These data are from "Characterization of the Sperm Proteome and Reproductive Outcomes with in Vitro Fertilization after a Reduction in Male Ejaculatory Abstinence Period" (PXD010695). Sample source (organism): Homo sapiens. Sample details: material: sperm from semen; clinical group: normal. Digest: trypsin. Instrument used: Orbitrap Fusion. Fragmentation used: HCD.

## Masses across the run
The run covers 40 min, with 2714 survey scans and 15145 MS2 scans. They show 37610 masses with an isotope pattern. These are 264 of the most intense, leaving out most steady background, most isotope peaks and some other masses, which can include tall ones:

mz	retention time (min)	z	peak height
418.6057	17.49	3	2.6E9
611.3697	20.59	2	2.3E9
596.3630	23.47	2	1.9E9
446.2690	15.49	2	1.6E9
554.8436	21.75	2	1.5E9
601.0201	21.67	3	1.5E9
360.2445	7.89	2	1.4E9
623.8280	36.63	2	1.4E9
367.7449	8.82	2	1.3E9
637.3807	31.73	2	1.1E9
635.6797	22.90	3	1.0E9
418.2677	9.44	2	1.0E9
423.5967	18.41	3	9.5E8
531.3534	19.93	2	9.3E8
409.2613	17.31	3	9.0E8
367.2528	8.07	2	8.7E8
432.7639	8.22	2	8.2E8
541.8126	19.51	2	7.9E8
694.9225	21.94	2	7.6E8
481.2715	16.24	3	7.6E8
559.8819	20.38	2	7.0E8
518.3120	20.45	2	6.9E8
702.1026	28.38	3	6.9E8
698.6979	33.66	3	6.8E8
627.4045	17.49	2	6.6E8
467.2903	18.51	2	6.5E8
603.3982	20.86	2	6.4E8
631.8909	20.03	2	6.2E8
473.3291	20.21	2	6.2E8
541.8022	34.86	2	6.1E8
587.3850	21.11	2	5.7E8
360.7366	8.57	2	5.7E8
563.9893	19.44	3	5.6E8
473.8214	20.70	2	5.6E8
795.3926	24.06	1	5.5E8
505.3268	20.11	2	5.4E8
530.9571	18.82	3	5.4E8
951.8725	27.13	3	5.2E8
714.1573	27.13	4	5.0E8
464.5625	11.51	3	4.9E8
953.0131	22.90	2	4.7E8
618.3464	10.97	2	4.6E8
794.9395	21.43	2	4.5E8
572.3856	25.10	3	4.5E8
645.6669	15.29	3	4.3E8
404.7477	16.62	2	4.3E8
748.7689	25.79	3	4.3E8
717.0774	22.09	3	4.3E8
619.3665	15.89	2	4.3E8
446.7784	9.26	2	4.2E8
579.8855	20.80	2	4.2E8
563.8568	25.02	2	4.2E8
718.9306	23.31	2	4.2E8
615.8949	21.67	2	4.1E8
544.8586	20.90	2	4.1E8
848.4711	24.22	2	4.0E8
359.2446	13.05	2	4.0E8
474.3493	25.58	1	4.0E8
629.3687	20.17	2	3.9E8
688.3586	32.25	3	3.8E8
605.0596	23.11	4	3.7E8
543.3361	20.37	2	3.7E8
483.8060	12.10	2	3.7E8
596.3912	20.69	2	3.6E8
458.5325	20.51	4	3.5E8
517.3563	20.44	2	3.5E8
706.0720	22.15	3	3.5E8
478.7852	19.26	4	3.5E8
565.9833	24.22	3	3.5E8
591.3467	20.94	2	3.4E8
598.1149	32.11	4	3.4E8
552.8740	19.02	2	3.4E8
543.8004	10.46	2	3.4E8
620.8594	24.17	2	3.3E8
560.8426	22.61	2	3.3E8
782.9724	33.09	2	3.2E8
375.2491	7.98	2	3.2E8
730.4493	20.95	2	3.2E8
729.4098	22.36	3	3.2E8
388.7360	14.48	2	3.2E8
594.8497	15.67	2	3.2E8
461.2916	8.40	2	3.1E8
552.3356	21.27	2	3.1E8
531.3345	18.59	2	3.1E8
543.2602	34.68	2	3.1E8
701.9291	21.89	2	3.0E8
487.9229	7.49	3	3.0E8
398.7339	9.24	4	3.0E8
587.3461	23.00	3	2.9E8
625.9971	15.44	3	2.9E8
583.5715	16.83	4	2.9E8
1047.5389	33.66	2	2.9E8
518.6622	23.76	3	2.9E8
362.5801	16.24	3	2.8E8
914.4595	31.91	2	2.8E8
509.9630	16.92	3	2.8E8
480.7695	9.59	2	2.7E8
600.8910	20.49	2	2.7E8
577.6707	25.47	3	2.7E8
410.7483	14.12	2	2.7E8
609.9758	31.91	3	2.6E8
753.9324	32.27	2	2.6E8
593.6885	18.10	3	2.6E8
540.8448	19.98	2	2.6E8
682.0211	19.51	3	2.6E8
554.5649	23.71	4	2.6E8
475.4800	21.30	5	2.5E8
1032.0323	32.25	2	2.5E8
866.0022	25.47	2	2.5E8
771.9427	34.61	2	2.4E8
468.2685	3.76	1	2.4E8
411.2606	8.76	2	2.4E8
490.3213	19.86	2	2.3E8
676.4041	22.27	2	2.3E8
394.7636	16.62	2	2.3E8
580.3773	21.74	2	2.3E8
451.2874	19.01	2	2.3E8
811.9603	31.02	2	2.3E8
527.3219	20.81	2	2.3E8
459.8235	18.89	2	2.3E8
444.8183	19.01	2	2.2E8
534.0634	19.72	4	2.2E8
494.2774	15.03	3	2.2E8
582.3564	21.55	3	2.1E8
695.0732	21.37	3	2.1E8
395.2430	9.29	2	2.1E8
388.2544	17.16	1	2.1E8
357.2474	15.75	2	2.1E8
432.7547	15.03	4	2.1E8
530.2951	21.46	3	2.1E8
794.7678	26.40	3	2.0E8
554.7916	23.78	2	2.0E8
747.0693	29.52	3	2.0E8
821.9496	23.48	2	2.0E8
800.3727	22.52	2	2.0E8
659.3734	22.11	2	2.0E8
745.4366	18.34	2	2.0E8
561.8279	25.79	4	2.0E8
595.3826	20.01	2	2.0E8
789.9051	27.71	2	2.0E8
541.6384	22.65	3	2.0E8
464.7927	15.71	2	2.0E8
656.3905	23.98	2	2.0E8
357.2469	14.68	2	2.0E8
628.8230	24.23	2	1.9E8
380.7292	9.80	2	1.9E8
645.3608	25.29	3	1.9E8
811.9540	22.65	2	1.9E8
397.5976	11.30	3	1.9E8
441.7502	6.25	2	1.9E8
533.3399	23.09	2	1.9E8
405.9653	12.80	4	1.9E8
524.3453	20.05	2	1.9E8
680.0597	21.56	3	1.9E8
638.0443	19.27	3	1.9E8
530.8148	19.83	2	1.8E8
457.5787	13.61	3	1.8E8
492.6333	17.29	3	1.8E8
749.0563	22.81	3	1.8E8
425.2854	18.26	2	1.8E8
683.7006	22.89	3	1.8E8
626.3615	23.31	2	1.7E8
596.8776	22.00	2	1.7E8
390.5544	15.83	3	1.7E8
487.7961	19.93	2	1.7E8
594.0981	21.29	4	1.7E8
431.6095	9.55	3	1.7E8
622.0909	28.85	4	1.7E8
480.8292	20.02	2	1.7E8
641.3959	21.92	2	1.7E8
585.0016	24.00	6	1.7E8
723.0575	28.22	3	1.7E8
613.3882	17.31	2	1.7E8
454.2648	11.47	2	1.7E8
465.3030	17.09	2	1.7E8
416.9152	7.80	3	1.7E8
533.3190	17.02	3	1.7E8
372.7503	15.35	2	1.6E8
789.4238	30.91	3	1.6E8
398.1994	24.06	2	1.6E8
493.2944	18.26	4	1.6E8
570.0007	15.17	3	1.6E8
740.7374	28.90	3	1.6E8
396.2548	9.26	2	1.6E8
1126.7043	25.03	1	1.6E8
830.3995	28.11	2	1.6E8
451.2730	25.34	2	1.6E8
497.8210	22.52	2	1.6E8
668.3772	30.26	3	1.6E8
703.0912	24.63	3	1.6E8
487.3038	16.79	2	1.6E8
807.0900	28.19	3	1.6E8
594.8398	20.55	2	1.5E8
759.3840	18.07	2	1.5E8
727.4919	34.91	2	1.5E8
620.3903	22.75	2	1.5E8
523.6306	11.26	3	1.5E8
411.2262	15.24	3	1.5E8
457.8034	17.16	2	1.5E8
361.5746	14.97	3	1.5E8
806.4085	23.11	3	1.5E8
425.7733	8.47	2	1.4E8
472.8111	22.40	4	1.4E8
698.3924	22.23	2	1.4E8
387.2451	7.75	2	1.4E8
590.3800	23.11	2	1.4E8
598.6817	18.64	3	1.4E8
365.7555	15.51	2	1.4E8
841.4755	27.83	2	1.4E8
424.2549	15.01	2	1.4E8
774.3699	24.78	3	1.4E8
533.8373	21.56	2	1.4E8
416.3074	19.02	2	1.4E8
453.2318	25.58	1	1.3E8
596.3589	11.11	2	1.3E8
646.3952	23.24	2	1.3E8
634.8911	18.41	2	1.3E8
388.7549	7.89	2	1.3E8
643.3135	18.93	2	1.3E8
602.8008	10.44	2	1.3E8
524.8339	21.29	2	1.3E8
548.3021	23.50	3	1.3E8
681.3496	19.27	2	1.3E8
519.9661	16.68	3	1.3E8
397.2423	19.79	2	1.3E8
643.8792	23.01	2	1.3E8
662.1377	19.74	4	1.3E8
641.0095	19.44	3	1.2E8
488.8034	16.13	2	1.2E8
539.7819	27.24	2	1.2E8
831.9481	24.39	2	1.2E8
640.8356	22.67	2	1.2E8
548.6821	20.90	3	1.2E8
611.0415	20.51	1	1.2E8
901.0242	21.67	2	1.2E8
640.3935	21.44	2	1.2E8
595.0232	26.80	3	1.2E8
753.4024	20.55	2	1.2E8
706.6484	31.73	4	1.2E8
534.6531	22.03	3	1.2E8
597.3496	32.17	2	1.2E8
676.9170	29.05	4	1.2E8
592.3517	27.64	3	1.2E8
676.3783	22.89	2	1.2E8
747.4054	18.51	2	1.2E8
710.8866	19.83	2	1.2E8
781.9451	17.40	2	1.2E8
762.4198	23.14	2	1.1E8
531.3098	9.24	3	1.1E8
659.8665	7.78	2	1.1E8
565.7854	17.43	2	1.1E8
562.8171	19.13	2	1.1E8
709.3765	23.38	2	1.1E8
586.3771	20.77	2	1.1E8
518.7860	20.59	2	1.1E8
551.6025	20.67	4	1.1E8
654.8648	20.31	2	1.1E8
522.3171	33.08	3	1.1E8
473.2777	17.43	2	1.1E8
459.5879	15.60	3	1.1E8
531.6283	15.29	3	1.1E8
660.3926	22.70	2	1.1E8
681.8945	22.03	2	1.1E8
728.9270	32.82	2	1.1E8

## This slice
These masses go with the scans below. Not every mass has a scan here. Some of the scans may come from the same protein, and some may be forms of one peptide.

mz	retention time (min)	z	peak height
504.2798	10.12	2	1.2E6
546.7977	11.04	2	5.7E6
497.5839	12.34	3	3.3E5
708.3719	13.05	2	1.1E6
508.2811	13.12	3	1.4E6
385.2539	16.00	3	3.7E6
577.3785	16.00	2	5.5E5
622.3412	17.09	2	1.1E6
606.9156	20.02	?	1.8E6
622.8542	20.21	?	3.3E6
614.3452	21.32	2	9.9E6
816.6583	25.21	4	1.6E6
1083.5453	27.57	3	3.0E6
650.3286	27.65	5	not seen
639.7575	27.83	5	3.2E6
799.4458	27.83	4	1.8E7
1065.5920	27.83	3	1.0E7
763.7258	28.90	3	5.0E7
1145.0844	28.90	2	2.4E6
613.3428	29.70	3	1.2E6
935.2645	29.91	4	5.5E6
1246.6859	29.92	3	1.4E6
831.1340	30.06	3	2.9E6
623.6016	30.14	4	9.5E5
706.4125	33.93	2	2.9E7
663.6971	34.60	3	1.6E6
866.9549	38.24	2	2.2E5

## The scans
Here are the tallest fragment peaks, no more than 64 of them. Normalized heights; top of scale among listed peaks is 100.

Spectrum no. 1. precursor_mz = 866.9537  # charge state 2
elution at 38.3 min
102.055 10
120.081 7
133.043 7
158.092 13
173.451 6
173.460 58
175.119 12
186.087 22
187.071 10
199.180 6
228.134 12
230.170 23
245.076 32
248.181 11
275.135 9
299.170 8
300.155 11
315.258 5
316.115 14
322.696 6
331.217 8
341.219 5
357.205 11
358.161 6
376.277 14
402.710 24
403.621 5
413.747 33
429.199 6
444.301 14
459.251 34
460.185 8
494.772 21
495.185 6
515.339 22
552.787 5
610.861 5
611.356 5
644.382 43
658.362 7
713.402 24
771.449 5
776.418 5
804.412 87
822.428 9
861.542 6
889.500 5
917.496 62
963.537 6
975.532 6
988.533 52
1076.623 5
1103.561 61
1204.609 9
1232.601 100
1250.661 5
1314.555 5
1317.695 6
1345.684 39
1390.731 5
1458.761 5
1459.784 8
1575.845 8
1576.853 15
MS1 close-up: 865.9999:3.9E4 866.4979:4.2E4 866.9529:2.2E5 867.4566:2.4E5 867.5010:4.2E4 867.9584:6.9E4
Plausible peptides:
  [TMT6plex]-TIAEC[Carbamidomethyl]LADELINAA (near certain)
Assigned peaks: imm E 102.055, imm C(cam) 133.043, int NA-CO 158.092, int NA 186.087, int AD 187.071, int IN 228.134, cleaved tag 230.170, int DE 245.076, y3 275.135, int INA 299.170, int LAD 300.155, int ADE 316.115, b1 331.217, int LIN 341.219, int DEL 358.161, int LADE 429.199, b2 444.301, int C[Carbamidomethyl]LAD 460.185, b3 515.339, b4 644.382, a5 776.418, b5 804.412, a6 889.500, b6 917.496, b7 988.533, b8 1103.561, a9 1204.609, b9 1232.601, a10 1317.695, b10 1345.684, b11 1458.761

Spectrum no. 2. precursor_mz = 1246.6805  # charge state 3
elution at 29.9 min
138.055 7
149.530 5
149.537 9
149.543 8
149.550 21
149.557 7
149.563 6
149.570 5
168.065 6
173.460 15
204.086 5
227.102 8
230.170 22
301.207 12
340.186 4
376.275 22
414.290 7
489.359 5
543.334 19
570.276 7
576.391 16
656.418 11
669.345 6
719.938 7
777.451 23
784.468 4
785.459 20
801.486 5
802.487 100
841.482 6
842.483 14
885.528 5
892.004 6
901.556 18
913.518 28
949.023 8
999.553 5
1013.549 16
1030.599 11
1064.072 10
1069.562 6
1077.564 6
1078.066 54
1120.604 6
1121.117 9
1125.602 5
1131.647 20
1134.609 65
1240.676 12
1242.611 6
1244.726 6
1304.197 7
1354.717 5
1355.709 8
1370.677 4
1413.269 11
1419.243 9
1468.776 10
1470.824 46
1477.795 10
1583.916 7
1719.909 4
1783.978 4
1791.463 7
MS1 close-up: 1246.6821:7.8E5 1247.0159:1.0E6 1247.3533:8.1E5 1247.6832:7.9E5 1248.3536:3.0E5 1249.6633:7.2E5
Plausible peptides:
  [TMT6plex]-ALELEGAPAK[TMT6plex]DQTNEELPEITEVPESIK[TMT6plex] (near certain)
Assigned peaks: int PE 227.102, cleaved tag 230.170, b1 301.207, int ELP 340.186, y1 376.275, b2 414.290, y2 489.359, b3 543.334, int PEITE 570.276, y3 576.391, b4 656.418, int PEITEV 669.345, b10++ 719.938, b11++ 777.451, b5 785.459, y5 802.487, b12++ 841.482, b6 842.483, a7 885.528, b13++ 892.004, y6 901.556, b7 913.518, b14++ 949.023, b15++ 1013.549, y7 1030.599, b16-NH3++ 1069.562, b16++ 1078.066, b17-H2O++ 1125.602, y8 1131.647, b17++ 1134.609, prec-H2O+++ 1240.676, y9 1244.726, b20++ 1304.197, b21++ 1354.717, y21++ 1413.269, b22++ 1419.243, b23++ 1468.776, y11 1470.824, y12 1583.916

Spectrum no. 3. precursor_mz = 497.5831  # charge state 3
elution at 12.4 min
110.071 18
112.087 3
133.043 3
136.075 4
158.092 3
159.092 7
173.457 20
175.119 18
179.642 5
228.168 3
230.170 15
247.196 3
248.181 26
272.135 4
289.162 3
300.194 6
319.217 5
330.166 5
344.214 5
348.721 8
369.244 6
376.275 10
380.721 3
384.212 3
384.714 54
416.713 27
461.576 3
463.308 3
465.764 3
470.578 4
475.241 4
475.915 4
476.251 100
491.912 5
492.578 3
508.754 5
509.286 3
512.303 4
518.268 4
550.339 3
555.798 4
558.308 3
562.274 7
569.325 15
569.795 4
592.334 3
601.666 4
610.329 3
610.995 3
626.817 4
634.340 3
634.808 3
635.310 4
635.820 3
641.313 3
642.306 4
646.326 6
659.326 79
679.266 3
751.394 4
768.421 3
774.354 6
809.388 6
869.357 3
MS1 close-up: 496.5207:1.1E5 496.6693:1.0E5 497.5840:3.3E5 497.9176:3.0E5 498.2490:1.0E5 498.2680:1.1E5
Plausible peptides:
  [TMT6plex]-RPM[Oxidation]SDPSWNR (near certain)
Assigned peaks: imm R-NH3 112.087, y1-NH3 158.092, imm W 159.092, y1 175.119, cleaved tag 230.170, y2-NH3 272.135, y2 289.162, y5++ 330.166, b5++ 416.713, y3 475.241, prec-CH4SO+++ 476.251, prec-NH3+++ 491.912, b7++ 508.754, y4 562.274, y5-H2O 641.313, y5 659.326, b5-CH4SO 768.421, y6 774.354

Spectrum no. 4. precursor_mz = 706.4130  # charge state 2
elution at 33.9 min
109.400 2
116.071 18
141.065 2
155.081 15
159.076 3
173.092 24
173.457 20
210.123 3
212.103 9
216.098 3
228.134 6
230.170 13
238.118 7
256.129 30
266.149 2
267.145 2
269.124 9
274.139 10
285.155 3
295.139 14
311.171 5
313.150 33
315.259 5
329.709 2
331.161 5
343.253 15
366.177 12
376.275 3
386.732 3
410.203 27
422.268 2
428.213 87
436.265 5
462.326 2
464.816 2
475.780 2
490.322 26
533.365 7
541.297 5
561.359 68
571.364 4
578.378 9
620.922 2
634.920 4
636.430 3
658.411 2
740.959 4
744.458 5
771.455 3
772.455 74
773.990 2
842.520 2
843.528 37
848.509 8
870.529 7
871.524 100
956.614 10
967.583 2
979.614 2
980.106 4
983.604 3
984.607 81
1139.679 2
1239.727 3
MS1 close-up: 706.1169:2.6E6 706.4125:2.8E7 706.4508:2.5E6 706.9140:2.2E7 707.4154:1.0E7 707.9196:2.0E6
Plausible peptides:
  [TMT6plex]-LFAPNVLPGTGP (near certain)
Assigned peaks: y1 116.071, int GT-H2O 141.065, y2-H2O 155.081, int GT 159.076, y2 173.092, int PN 212.103, int GTG 216.098, cleaved tag 230.170, y3-H2O 256.129, y3 274.139, int PNV 311.171, y4-H2O 313.150, a1 315.259, y4 331.161, b1 343.253, y5-H2O 410.203, y5 428.213, a2 462.326, b2 490.322, a3 533.365, y6 541.297, b3 561.359, b4 658.411, a5 744.458, b5 772.455, a6 843.528, b6 871.524, a7 956.614, b7-NH3 967.583, b7 984.607, b10 1239.727

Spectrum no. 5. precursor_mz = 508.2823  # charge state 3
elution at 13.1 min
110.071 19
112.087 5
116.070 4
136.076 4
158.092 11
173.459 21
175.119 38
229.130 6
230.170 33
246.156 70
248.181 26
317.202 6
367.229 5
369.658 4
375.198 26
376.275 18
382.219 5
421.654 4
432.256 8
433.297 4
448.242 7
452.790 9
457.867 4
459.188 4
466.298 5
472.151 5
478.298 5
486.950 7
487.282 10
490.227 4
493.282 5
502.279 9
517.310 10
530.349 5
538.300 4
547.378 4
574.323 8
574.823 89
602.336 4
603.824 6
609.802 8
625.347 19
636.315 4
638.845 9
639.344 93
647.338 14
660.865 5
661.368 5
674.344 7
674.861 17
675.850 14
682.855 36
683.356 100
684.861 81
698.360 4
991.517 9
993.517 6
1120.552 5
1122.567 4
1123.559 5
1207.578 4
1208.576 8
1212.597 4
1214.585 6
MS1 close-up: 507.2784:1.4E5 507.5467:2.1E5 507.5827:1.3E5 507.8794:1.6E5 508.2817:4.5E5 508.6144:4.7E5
Plausible peptides:
  [TMT6plex]-SMVK[TMT6plex]EDEAR (near certain)
Assigned peaks: imm R-NH3 112.087, y1-NH3 158.092, y1 175.119, y2-NH3 229.130, cleaved tag 230.170, y2 246.156, b1 317.202, y3 375.198, b2 448.242, b4++ 452.790, y4 490.227, prec-H2O+++ 502.279, b5++ 517.310, y7++ 538.300, b6++ 574.823, int K[TMT6plex]ED 602.336, y8++ 603.824, b7++ 639.344, b8++ 674.861

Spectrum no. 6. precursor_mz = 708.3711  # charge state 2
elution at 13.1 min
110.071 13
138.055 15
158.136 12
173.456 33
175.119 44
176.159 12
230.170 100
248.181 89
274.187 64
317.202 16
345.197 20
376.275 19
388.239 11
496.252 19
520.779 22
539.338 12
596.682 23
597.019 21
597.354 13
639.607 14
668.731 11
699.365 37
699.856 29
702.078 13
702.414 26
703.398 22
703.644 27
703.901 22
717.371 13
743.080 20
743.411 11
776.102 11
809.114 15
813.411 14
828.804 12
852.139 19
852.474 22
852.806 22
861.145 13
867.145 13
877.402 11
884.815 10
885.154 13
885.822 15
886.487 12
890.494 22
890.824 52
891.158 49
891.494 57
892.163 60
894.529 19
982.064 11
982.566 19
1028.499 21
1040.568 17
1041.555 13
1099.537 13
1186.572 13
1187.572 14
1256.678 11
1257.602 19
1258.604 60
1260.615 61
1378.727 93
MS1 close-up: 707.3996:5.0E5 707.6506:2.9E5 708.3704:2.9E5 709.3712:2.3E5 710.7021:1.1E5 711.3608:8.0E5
Plausible peptides:
  [TMT6plex]-SASQNC[Carbamidomethyl]YK[TMT6plex] (very likely)
Assigned peaks: cleaved tag 230.170, b1 317.202, y1 376.275, b2 388.239, y2 539.338, y3 699.365, prec-NH3++ 699.856, b5 717.371, y4 813.411, b6 877.402, y6 1028.499, y7 1099.537

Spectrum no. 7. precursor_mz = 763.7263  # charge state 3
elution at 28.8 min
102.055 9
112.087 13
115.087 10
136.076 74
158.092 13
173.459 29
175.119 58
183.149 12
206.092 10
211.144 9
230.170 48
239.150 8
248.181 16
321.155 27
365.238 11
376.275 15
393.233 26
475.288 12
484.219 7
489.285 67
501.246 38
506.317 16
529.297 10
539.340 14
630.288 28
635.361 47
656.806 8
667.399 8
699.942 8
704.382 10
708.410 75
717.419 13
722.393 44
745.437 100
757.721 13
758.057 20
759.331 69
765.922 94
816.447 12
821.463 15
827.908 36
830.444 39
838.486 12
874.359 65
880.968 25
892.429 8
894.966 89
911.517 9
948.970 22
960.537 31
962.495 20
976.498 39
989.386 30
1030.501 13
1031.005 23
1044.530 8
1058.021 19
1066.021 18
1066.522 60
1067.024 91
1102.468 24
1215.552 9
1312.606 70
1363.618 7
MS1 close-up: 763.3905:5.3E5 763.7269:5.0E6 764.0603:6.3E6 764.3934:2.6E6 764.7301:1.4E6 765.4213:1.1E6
Plausible peptides:
  [TMT6plex]-YLESVRPLLDDEEYYR (near certain)
Assigned peaks: imm E 102.055, imm R-NH3 112.087, imm Y 136.076, y1-NH3 158.092, y1 175.119, int PL-CO 183.149, int PL 211.144, cleaved tag 230.170, y2-NH3 321.155, a1 365.238, b1 393.233, y3-NH3 484.219, b6++ 489.285, y3 501.246, b2 506.317, b7-NH3++ 529.297, y4 630.288, b3 635.361, y10++ 656.806, b4-H2O 704.382, b10++ 708.410, b4 722.393, prec-H2O+++ 757.721, prec-NH3+++ 758.057, y5 759.331, b11++ 765.922, b5 821.463, y13++ 827.908, b12++ 830.444, y6 874.359, y14++ 892.429, b13++ 894.966, y15++ 948.970, b6-NH3 960.537, b14++ 976.498, y7 989.386, b15++ 1058.021, y8 1102.468, y9 1215.552, y10 1312.606

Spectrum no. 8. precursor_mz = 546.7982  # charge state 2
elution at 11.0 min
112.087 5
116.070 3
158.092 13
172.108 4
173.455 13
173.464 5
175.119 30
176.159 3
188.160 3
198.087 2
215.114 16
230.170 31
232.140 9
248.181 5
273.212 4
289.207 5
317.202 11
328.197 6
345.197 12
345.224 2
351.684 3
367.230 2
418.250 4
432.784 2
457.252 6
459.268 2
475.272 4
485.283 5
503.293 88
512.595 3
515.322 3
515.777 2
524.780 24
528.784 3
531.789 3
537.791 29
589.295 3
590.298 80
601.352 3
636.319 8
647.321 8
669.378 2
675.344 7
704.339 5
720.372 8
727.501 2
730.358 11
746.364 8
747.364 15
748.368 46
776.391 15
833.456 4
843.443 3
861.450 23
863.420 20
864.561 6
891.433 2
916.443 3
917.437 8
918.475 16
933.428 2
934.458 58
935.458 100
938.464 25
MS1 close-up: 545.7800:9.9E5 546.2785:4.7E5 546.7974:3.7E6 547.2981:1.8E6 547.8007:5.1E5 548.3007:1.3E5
Plausible peptides:
  [TMT6plex]-STGDGTLGR (near certain)
Assigned peaks: imm R-NH3 112.087, y1-NH3 158.092, y1 175.119, y2-NH3 215.114, cleaved tag 230.170, y2 232.140, a1 289.207, b1 317.202, y3-NH3 328.197, y3 345.224, b2 418.250, b3 475.272, y5-H2O 485.283, y5 503.293, prec-H2O++ 537.791, b4 590.298, b5 647.321, y7 675.344, a6 720.372, b6-H2O 730.358, b6 748.368, y8 776.391, a7 833.456, b7-H2O 843.443, b7 861.450, b8 918.475

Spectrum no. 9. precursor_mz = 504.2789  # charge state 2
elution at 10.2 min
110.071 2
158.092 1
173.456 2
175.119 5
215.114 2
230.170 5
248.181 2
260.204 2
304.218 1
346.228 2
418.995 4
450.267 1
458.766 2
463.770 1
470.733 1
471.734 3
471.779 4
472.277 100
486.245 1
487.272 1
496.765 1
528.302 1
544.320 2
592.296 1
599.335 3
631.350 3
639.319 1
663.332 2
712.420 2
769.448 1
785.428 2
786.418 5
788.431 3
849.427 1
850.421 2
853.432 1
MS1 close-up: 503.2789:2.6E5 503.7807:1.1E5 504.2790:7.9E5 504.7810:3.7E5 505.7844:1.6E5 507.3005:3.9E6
Plausible peptides:
  [TMT6plex]-M[Oxidation]SQALGR (very likely)
Assigned peaks: y1-NH3 158.092, y1 175.119, y2-NH3 215.114, cleaved tag 230.170, prec-CH4SO++ 472.277, y5 544.320, b3 592.296, b4-CH4SO 599.335, y6 631.350, b4 663.332, b5-CH4SO 712.420

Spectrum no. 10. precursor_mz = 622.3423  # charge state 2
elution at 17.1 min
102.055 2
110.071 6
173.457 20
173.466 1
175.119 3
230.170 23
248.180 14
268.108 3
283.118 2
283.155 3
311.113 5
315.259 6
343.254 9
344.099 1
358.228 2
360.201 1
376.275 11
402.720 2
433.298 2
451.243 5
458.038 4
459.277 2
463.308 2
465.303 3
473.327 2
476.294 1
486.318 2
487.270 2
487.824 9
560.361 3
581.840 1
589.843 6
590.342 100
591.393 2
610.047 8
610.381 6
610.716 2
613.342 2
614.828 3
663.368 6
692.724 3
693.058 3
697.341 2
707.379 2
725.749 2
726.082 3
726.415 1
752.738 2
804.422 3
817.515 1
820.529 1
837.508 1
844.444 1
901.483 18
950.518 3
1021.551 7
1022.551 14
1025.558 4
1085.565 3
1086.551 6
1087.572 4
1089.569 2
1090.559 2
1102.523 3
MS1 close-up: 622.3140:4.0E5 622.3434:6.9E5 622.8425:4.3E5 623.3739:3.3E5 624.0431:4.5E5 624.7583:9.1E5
Plausible peptides:
  [TMT6plex]-GAEM[Oxidation]FSK[TMT6plex] (very likely)
Assigned peaks: imm E 102.055, cleaved tag 230.170, b2 358.228, y1 376.275, a3 459.277, y2 463.308, b3 487.270, prec-CH4SO++ 590.342, y3 610.381

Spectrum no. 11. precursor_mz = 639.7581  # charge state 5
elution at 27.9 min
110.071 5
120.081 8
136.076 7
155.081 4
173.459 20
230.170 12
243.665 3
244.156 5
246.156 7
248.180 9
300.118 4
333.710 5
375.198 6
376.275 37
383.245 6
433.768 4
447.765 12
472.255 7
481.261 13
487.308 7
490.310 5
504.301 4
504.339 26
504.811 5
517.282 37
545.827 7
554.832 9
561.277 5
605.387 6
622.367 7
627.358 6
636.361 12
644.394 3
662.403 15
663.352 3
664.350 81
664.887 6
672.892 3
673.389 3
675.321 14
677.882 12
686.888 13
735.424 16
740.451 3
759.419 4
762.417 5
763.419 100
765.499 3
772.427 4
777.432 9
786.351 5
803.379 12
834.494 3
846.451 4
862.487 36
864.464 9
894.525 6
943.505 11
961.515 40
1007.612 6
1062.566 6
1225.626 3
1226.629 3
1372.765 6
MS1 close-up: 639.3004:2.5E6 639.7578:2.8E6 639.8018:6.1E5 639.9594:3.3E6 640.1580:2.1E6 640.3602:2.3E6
Plausible peptides:
  [TMT6plex]-ATDFVVPGPGK[TMT6plex]VEITYTPSDGTQK[TMT6plex] (near certain)
Assigned peaks: imm F 120.081, imm Y 136.076, int PG 155.081, cleaved tag 230.170, y2-NH3++ 244.156, int PSD 300.118, y1 376.275, y7-H2O++ 472.255, y7++ 481.261, y2-NH3 487.308, y2 504.339, b3 517.282, y3 605.387, y4-H2O 644.394, y4 662.403, b4 664.350, a5 735.424, int PGK[TMT6plex]VE 740.451, y5-H2O 759.419, b5 763.419, y5 777.432, a6 834.494, y6-H2O 846.451, b6 862.487, y6 864.464, y7-H2O 943.505, y7 961.515, y8 1062.566, y9 1225.626, y9 isotope 1226.629

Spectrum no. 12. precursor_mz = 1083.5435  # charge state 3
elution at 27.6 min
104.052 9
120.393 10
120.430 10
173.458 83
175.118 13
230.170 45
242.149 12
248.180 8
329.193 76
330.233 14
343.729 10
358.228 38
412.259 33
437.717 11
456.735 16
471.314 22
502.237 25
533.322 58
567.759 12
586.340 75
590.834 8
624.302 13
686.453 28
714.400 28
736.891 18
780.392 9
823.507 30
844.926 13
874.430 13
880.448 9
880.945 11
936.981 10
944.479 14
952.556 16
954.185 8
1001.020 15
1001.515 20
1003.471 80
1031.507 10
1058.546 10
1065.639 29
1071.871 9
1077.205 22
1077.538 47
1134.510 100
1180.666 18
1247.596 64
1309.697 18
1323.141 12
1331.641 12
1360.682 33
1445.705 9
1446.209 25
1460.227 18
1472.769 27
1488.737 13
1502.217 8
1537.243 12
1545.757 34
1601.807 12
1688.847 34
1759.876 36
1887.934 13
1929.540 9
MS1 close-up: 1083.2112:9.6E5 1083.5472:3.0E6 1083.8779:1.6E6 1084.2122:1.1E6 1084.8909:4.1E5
Plausible peptides:
  [TMT6plex]-QLDQC[Carbamidomethyl]EMILQASEYEDLEHK[TMT6plex]PGR as its M+1 isotope (near certain)
Assigned peaks: imm M 104.052, y1 175.118, cleaved tag 230.170, int LQ 242.149, y3 329.193, a1 330.233, y4++ 343.729, b1 358.228, y5++ 412.259, b2 471.314, y7++ 533.322, b3 586.340, y8++ 590.834, y4 686.453, b4 714.400, y10++ 736.891, y5 823.507, y12++ 844.926, b5 874.430, y13++ 880.448, y13++ isotope 880.945, y14++ 944.479, y6 952.556, y15++ 1001.020, y15++ isotope 1001.515, b6 1003.471, y7 1065.639, prec-H2O+++ 1077.205, prec-NH3+++ 1077.538, b7 1134.510, y8 1180.666, b8 1247.596, y9 1309.697, y20-NH3++ 1323.141, y20++ 1331.641, b9 1360.682, y22++ 1445.705, y22++ isotope 1446.209, b20++ 1460.227, y10 1472.769, b10 1488.737, b22++ 1537.243, y11 1601.807, y12 1688.847, y13 1759.876, y14 1887.934

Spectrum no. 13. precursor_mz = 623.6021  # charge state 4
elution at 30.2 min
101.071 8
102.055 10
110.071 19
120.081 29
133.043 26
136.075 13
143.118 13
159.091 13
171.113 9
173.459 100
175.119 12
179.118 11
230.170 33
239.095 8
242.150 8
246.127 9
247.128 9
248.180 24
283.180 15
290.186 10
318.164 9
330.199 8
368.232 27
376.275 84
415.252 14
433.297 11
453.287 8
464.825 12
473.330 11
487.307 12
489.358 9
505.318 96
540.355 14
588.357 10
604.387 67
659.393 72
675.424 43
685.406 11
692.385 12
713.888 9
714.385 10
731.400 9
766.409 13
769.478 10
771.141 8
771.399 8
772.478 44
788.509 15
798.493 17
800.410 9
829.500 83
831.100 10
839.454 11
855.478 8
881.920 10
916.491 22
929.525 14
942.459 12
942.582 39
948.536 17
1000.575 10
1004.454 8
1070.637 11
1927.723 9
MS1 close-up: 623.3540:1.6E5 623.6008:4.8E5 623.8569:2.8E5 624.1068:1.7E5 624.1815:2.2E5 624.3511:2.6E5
Plausible peptides:
  [TMT6plex]-LGSTAIGIQTSEGVC[Carbamidomethyl]LAVEK[TMT6plex] (near certain)
Assigned peaks: imm Q 101.071, imm E 102.055, imm C(cam) 133.043, int IG-CO 143.118, int IG 171.113, cleaved tag 230.170, int IQ 242.150, y1 376.275, b3 487.307, y2 505.318, b4 588.357, y3 604.387, b5 659.393, y4 675.424, y12-H2O++ 766.409, b6 772.478, y5 788.509, b7 829.500, b8 942.582, y6 948.536, b9 1070.637

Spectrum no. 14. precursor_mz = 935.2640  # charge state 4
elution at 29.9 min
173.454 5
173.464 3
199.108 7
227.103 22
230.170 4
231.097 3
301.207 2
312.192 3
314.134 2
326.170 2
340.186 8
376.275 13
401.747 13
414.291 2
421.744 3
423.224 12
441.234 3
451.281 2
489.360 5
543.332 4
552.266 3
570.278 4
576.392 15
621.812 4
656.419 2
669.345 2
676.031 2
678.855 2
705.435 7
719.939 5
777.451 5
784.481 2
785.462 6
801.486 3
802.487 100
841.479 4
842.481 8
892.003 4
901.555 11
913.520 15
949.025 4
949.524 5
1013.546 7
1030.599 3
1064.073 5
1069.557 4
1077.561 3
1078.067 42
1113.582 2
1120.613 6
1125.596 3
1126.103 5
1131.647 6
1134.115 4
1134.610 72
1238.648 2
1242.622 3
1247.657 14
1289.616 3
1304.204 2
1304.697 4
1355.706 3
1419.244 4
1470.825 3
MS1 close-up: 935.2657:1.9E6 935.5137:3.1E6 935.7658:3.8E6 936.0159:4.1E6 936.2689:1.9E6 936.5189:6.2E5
Same neutral mass as scan 2, at another charge and at about the same time. Shared peaks include that scan's y1, y2, y3, y5, y6, y7, y8 and y11.
Plausible peptides:
  [TMT6plex]-ALELEGAPAK[TMT6plex]DQTNEELPEITEVPESIK[TMT6plex] (near certain)
Assigned peaks: int PE-CO 199.108, int PE 227.103, cleaved tag 230.170, int TE 231.097, b1 301.207, int PES 314.134, int EVP 326.170, int ELP 340.186, y1 376.275, y5++ 401.747, b2 414.291, int PEIT 441.234, y6++ 451.281, y2 489.360, b3 543.332, int PEITE 570.278, y3 576.392, b4 656.419, int PEITEV 669.345, y4 705.435, b10++ 719.939, b11++ 777.451, y5-H2O 784.481, b5 785.462, y5 802.487, b12++ 841.479, b6 842.481, b13++ 892.003, y6 901.555, b7 913.520, b14++ 949.025, b14++ isotope 949.524, b15++ 1013.546, y7 1030.599, b16-NH3++ 1069.557, b16++ 1078.067, b17-H2O++ 1125.596, b17-NH3++ 1126.103, y8 1131.647, b17++ 1134.610, b19-H2O++ 1238.648, b19++ 1247.657, b20++ 1304.204, b20++ isotope 1304.697, b22++ 1419.244, y11 1470.825

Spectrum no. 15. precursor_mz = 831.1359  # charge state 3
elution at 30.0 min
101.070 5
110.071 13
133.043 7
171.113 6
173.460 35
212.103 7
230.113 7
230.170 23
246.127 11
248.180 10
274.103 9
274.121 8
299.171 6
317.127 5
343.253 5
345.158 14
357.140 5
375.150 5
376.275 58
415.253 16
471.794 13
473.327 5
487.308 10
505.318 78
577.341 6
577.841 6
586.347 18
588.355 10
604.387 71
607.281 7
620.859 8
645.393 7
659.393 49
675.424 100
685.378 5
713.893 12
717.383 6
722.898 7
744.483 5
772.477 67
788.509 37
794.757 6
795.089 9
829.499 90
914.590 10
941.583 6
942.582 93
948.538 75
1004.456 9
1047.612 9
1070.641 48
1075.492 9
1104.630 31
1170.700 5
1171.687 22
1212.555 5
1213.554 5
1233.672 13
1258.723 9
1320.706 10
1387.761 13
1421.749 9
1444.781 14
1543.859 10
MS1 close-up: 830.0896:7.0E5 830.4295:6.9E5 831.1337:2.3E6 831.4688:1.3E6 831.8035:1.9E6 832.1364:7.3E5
Same neutral mass as scan 13, at another charge and at about the same time. Shared peaks include that scan's b8, b9, y1, y2, y3, y4, y5 and y6.
Plausible peptides:
  [TMT6plex]-LGSTAIGIQTSEGVC[Carbamidomethyl]LAVEK[TMT6plex] (near certain)
Assigned peaks: imm Q 101.070, imm C(cam) 133.043, int IG 171.113, int QT-H2O 212.103, int QT 230.113, cleaved tag 230.170, int C[Carbamidomethyl]L-CO 246.127, int SEG 274.103, int C[Carbamidomethyl]L 274.121, int GIQ 299.171, int GVC[Carbamidomethyl] 317.127, b1 343.253, int C[Carbamidomethyl]LA 345.158, int TSEG 375.150, y1 376.275, b3 487.308, y2 505.318, b4 588.355, y3 604.387, b5 659.393, y4 675.424, a6 744.483, b6 772.477, y5 788.509, b7 829.499, a8 914.590, b8 942.582, y6 948.538, y7 1047.612, b9 1070.641, y8 1104.630, b10 1171.687, y9 1233.672, b11 1258.723, y10 1320.706, b12 1387.761, y11 1421.749, b13 1444.781, b14 1543.859

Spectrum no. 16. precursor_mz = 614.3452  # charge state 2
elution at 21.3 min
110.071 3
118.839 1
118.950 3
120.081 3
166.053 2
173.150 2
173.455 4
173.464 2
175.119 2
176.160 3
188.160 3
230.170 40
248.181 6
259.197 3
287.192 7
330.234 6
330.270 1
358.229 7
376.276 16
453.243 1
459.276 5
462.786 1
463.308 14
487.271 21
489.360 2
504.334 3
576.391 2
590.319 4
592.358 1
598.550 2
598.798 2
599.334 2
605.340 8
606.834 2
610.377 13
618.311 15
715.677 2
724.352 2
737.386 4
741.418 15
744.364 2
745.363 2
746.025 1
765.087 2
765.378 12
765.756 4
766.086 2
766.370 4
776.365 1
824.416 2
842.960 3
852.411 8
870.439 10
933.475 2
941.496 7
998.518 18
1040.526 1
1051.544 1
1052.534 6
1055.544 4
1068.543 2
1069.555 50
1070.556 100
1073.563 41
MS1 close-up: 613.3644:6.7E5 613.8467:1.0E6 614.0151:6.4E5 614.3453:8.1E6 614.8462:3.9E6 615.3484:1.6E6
Against scan 10, this peptide measures about 15.99 Da lighter. The peaks in common include scan 10's b2, b3, y1, y2 and y3.
Plausible peptides:
  [TMT6plex]-GAEMFSK[TMT6plex] (near certain)
Assigned peaks: imm F 120.081, cleaved tag 230.170, a1 259.197, b1 287.192, a2 330.234, b2 358.229, y1 376.276, a3 459.276, y2 463.308, b3 487.271, a4 590.319, prec-H2O++ 605.340, y3 610.377, b4 618.311, a5 737.386, y4 741.418, b5 765.378, a6 824.416, b6 852.411, y6 941.496

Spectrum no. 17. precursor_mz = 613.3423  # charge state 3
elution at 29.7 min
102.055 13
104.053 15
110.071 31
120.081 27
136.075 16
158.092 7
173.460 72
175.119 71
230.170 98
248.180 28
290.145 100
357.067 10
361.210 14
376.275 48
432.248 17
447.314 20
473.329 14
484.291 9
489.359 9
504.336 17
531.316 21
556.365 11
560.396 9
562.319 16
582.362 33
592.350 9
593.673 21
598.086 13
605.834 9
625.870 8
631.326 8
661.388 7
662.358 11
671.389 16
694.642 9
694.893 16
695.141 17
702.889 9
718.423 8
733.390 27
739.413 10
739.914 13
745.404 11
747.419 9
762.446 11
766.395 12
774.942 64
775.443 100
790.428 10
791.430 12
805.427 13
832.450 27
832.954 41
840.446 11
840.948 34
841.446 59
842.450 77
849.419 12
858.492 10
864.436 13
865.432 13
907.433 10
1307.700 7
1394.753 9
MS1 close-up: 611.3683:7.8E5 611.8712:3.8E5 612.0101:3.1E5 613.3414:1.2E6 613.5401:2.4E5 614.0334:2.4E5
Plausible peptides:
  [TMT6plex]-MAVMAMVIK[TMT6plex]DDR (near certain)
Assigned peaks: imm M 104.053, y1-NH3 158.092, y1 175.119, cleaved tag 230.170, y2 290.145, b1 361.210, b2 432.248, b3 531.316, b4 662.358, b5 733.390, y11++ 739.413, y11++ isotope 739.914, y4-NH3 745.404, b10++ 774.942, b10++ isotope 775.443, b11++ 832.450, b11++ isotope 832.954, y5-NH3 858.492, b6 864.436, b6 isotope 865.432, y9 1307.700

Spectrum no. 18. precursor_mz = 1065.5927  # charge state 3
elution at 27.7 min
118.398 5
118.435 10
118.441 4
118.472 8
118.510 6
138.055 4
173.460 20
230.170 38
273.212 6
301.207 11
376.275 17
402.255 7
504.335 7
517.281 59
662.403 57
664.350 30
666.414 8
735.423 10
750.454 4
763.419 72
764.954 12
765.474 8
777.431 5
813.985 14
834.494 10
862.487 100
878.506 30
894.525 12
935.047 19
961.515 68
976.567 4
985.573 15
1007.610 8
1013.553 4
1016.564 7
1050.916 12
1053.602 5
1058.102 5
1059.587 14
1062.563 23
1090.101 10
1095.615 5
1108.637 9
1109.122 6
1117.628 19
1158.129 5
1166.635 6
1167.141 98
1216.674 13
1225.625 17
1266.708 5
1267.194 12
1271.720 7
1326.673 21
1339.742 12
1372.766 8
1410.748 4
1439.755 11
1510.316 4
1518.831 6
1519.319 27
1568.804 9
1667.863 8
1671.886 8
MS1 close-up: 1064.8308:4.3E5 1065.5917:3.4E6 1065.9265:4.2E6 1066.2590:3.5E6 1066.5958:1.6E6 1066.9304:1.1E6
The same neutral mass as scan 11, in a different charge state and at about the same time. Recurring here: that scan's b6, y1, y2, y4, y5, y7, y8 and y9.
Plausible peptides:
  [TMT6plex]-ATDFVVPGPGK[TMT6plex]VEITYTPSDGTQK[TMT6plex] (near certain)
Assigned peaks: cleaved tag 230.170, a1 273.212, b1 301.207, y1 376.275, b2 402.255, y2 504.335, b3 517.281, y4 662.403, b4 664.350, int PGPGK[TMT6plex] 666.414, a5 735.423, b5 763.419, y5 777.431, b12++ 813.985, a6 834.494, b6 862.487, b13++ 878.506, b14++ 935.047, y7 961.515, b15-H2O++ 976.567, b15++ 985.573, b8 1016.564, b16-H2O++ 1058.102, prec-H2O+++ 1059.587, y8 1062.563, y16++ 1090.101, b17-NH3++ 1109.122, b17++ 1117.628, y18-H2O++ 1158.129, y18++ 1167.141, y19++ 1216.674, y9 1225.625, b20++ 1267.194, y10 1326.673, y21++ 1339.742, y11 1439.755, y12 1568.804, y13 1667.863

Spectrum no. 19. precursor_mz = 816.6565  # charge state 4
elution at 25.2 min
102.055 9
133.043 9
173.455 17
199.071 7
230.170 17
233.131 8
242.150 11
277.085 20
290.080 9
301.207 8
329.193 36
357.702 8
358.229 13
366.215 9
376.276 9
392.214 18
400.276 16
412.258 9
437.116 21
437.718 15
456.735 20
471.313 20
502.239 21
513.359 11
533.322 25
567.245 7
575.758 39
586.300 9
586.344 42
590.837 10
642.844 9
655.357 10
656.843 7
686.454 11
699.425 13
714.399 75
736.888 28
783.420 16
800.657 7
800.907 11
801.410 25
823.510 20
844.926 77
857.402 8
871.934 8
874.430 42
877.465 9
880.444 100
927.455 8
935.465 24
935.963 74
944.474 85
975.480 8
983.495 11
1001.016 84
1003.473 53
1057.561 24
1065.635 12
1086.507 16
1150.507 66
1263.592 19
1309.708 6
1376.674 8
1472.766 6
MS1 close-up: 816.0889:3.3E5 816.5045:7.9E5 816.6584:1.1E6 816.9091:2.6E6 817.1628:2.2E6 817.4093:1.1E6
Plausible peptides:
  [TMT6plex]-QLDQC[Carbamidomethyl]EM[Oxidation]ILQASEYEDLEHK[TMT6plex]PGR (near certain)
Assigned peaks: imm E 102.055, imm C(cam) 133.043, cleaved tag 230.170, int LQ 242.150, int EM[Oxidation] 277.085, int C[Carbamidomethyl]E 290.080, y3 329.193, b1 358.229, y5++ 412.258, int C[Carbamidomethyl]EM[Oxidation] 437.116, b2 471.313, y7++ 533.322, b3 586.344, y8++ 590.837, y9++ 655.357, y4 686.454, b4 714.399, y10++ 736.888, prec-CH4SO++++ 800.657, prec-CH4SO++++ isotope 800.907, y11++ 801.410, y5 823.510, y12++ 844.926, b5-NH3 857.402, y13-NH3++ 871.934, b5 874.430, y13++ 880.444, y14-H2O++ 935.465, y14-NH3++ 935.963, y14++ 944.474, a6 975.480, y15++ 1001.016, b6 1003.473, y16++ 1057.561, y7 1065.635, b7-CH4SO 1086.507, b7 1150.507, b8 1263.592, y9 1309.708, b9 1376.674, y10 1472.766

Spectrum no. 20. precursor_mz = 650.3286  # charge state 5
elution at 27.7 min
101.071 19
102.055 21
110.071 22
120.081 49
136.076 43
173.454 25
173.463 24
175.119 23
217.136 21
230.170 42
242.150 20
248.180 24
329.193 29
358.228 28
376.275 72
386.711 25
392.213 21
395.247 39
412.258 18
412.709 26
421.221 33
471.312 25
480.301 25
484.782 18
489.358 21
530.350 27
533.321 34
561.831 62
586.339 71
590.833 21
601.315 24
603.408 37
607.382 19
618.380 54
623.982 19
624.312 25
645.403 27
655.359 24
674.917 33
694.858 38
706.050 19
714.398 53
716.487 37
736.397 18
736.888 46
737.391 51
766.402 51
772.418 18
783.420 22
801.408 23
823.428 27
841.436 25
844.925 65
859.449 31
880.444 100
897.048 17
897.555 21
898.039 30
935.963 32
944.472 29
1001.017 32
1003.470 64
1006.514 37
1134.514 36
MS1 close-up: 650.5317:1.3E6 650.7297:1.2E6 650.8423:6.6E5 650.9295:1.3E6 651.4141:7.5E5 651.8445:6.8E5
Compared with scan 19, this peptide measures about 15.99 Da lighter. Shared peaks include scan 19's y8++, y9++, y10++, y11++, y12++, y13++, y14++ and y15++. Moved by the same mass: that scan's b7 to 1134.514.
Plausible peptides:
  [TMT6plex]-QLDQC[Carbamidomethyl]EMILQASEYEDLEHK[TMT6plex]PGR (near certain)
Assigned peaks: imm Q 101.071, imm E 102.055, imm H 110.071, imm Y 136.076, y1 175.119, cleaved tag 230.170, y3 329.193, b1 358.228, y5++ 412.258, b2 471.312, y7++ 533.321, b3 586.339, y8++ 590.833, y9++ 655.359, b4 714.398, y10++ 736.888, y10++ isotope 737.391, y11++ 801.408, y12++ 844.925, y13++ 880.444, y14-NH3++ 935.963, y14++ 944.472, y15++ 1001.017, b6 1003.470, b7 1134.514

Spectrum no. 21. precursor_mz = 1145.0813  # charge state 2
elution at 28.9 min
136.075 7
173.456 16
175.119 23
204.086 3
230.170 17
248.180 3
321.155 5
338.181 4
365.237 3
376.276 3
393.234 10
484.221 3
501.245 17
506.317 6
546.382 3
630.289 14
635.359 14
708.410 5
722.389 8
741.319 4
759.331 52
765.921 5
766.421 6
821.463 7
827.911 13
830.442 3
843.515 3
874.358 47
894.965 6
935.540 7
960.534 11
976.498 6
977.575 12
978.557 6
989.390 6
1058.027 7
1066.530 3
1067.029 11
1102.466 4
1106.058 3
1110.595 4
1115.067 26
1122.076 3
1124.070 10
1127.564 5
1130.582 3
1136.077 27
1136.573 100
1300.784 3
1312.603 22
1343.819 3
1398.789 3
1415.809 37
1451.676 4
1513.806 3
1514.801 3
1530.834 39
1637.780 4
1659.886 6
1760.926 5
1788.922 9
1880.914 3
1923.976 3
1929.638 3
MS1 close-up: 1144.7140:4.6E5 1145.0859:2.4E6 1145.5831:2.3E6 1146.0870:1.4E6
The same neutral mass as scan 7, in a different charge state and at about the same time. Shared peaks include scan 7's y3, y4, y5, y6, y7, y8, y10 and y13++.
Plausible peptides:
  [TMT6plex]-YLESVRPLLDDEEYYR (near certain)
Assigned peaks: imm Y 136.075, y1 175.119, cleaved tag 230.170, y2-NH3 321.155, y2 338.181, a1 365.237, b1 393.234, y3-NH3 484.221, y3 501.245, b2 506.317, y4 630.289, b3 635.359, b10++ 708.410, b4 722.389, y5-H2O 741.319, y5 759.331, b11++ 765.921, b11++ isotope 766.421, b5 821.463, y13++ 827.911, b12++ 830.442, y6 874.358, b13++ 894.965, b6-NH3 960.534, b14++ 976.498, y7 989.390, b15++ 1058.027, y8 1102.466, prec-H2O++ 1136.077, prec-NH3++ 1136.573, b9 1300.784, y10 1312.603, b10-NH3 1398.789, b10 1415.809, y11-NH3 1451.676, b11-NH3 1513.806, b11-NH3 isotope 1514.801, b11 1530.834, y13-NH3 1637.780, b12 1659.886, a13 1760.926, b13 1788.922

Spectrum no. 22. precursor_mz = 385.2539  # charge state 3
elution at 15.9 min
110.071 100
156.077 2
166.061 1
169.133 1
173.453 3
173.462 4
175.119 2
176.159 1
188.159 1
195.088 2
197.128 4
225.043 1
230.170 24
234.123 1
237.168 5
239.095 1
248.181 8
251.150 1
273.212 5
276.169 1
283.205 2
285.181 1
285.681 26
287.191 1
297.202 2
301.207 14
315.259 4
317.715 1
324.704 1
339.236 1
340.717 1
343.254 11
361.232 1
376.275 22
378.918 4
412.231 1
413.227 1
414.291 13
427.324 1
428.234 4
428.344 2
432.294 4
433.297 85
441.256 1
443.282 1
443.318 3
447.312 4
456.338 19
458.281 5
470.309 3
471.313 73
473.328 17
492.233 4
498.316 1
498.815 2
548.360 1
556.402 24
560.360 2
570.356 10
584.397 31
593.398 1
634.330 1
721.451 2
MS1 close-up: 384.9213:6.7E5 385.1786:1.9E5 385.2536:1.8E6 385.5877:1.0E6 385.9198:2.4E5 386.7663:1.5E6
Plausible peptides:
  [TMT6plex]-ALGLHGK[TMT6plex] (near certain)
Assigned peaks: imm H 110.071, int HG 195.088, cleaved tag 230.170, int LH 251.150, a1 273.212, y3++ 285.681, b1 301.207, b5++ 361.232, y1 376.275, b2 414.291, y2 433.297, a3 443.318, b3 471.313, a4 556.402, y3 570.356, b4 584.397, b5 721.451

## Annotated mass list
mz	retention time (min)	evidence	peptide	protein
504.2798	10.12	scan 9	[TMT6plex]-M[Oxidation]SQALGR	ABCD3
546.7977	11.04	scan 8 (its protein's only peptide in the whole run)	[TMT6plex]-STGDGTLGR	LRRFIP1 (rests on one peptide)
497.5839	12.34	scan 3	[TMT6plex]-RPM[Oxidation]SDPSWNR	GAPVD1
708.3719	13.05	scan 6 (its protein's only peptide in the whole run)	[TMT6plex]-SASQNC[Carbamidomethyl]YK[TMT6plex]	ADAM21 (rests on one peptide)
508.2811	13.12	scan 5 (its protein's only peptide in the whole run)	[TMT6plex]-SMVK[TMT6plex]EDEAR	GGA3 (rests on one peptide)
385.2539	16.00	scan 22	[TMT6plex]-ALGLHGK[TMT6plex]	ABCD3
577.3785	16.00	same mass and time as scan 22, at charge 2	[TMT6plex]-ALGLHGK[TMT6plex]	ABCD3
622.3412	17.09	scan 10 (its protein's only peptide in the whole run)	[TMT6plex]-GAEM[Oxidation]FSK[TMT6plex]	APPL2 (rests on one peptide)
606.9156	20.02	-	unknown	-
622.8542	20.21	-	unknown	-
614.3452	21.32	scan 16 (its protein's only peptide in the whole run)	[TMT6plex]-GAEMFSK[TMT6plex]	APPL2 (rests on one peptide)
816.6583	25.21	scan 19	[TMT6plex]-QLDQC[Carbamidomethyl]EM[Oxidation]ILQASEYEDLEHK[TMT6plex]PGR	HDDC2
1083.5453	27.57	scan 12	[TMT6plex]-QLDQC[Carbamidomethyl]EMILQASEYEDLEHK[TMT6plex]PGR as its M+1 isotope	HDDC2
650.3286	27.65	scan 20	[TMT6plex]-QLDQC[Carbamidomethyl]EMILQASEYEDLEHK[TMT6plex]PGR	HDDC2
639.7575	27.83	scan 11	[TMT6plex]-ATDFVVPGPGK[TMT6plex]VEITYTPSDGTQK[TMT6plex]	IDH1
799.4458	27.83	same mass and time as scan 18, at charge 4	[TMT6plex]-ATDFVVPGPGK[TMT6plex]VEITYTPSDGTQK[TMT6plex]	IDH1
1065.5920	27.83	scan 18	[TMT6plex]-ATDFVVPGPGK[TMT6plex]VEITYTPSDGTQK[TMT6plex]	IDH1
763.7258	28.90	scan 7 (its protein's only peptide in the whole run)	[TMT6plex]-YLESVRPLLDDEEYYR	CPT1B (rests on one peptide)
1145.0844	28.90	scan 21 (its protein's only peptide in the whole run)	[TMT6plex]-YLESVRPLLDDEEYYR	CPT1B (rests on one peptide)
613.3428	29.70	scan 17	[TMT6plex]-MAVMAMVIK[TMT6plex]DDR	HDDC2
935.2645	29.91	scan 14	[TMT6plex]-ALELEGAPAK[TMT6plex]DQTNEELPEITEVPESIK[TMT6plex]	CDRT15
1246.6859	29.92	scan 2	[TMT6plex]-ALELEGAPAK[TMT6plex]DQTNEELPEITEVPESIK[TMT6plex]	CDRT15
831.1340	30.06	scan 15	[TMT6plex]-LGSTAIGIQTSEGVC[Carbamidomethyl]LAVEK[TMT6plex]	PSMA5
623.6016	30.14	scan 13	[TMT6plex]-LGSTAIGIQTSEGVC[Carbamidomethyl]LAVEK[TMT6plex]	PSMA5
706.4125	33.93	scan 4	[TMT6plex]-LFAPNVLPGTGP	CDRT15
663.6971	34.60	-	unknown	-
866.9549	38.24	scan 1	[TMT6plex]-TIAEC[Carbamidomethyl]LADELINAA	RPS5

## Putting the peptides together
- Scans 2, 4 and 14: 2 peptides of CMT1A duplicated region transcript 15 protein (CDRT15, Q96T59). These scans cover residues 117-144 and 177-188 of its 188 residues.
- Scans 9 and 22: 2 peptides of ATP-binding cassette sub-family D member 3 (ABCD3, P28288). These scans cover residues 32-38 and 367-373 of its 659 residues.
- Scans 12, 17, 19 and 20: 2 peptides of 5'-deoxynucleotidase HDDC2 (HDDC2, Q7Z4H3). These scans cover residues 53-64 and 141-163 of its 204 residues.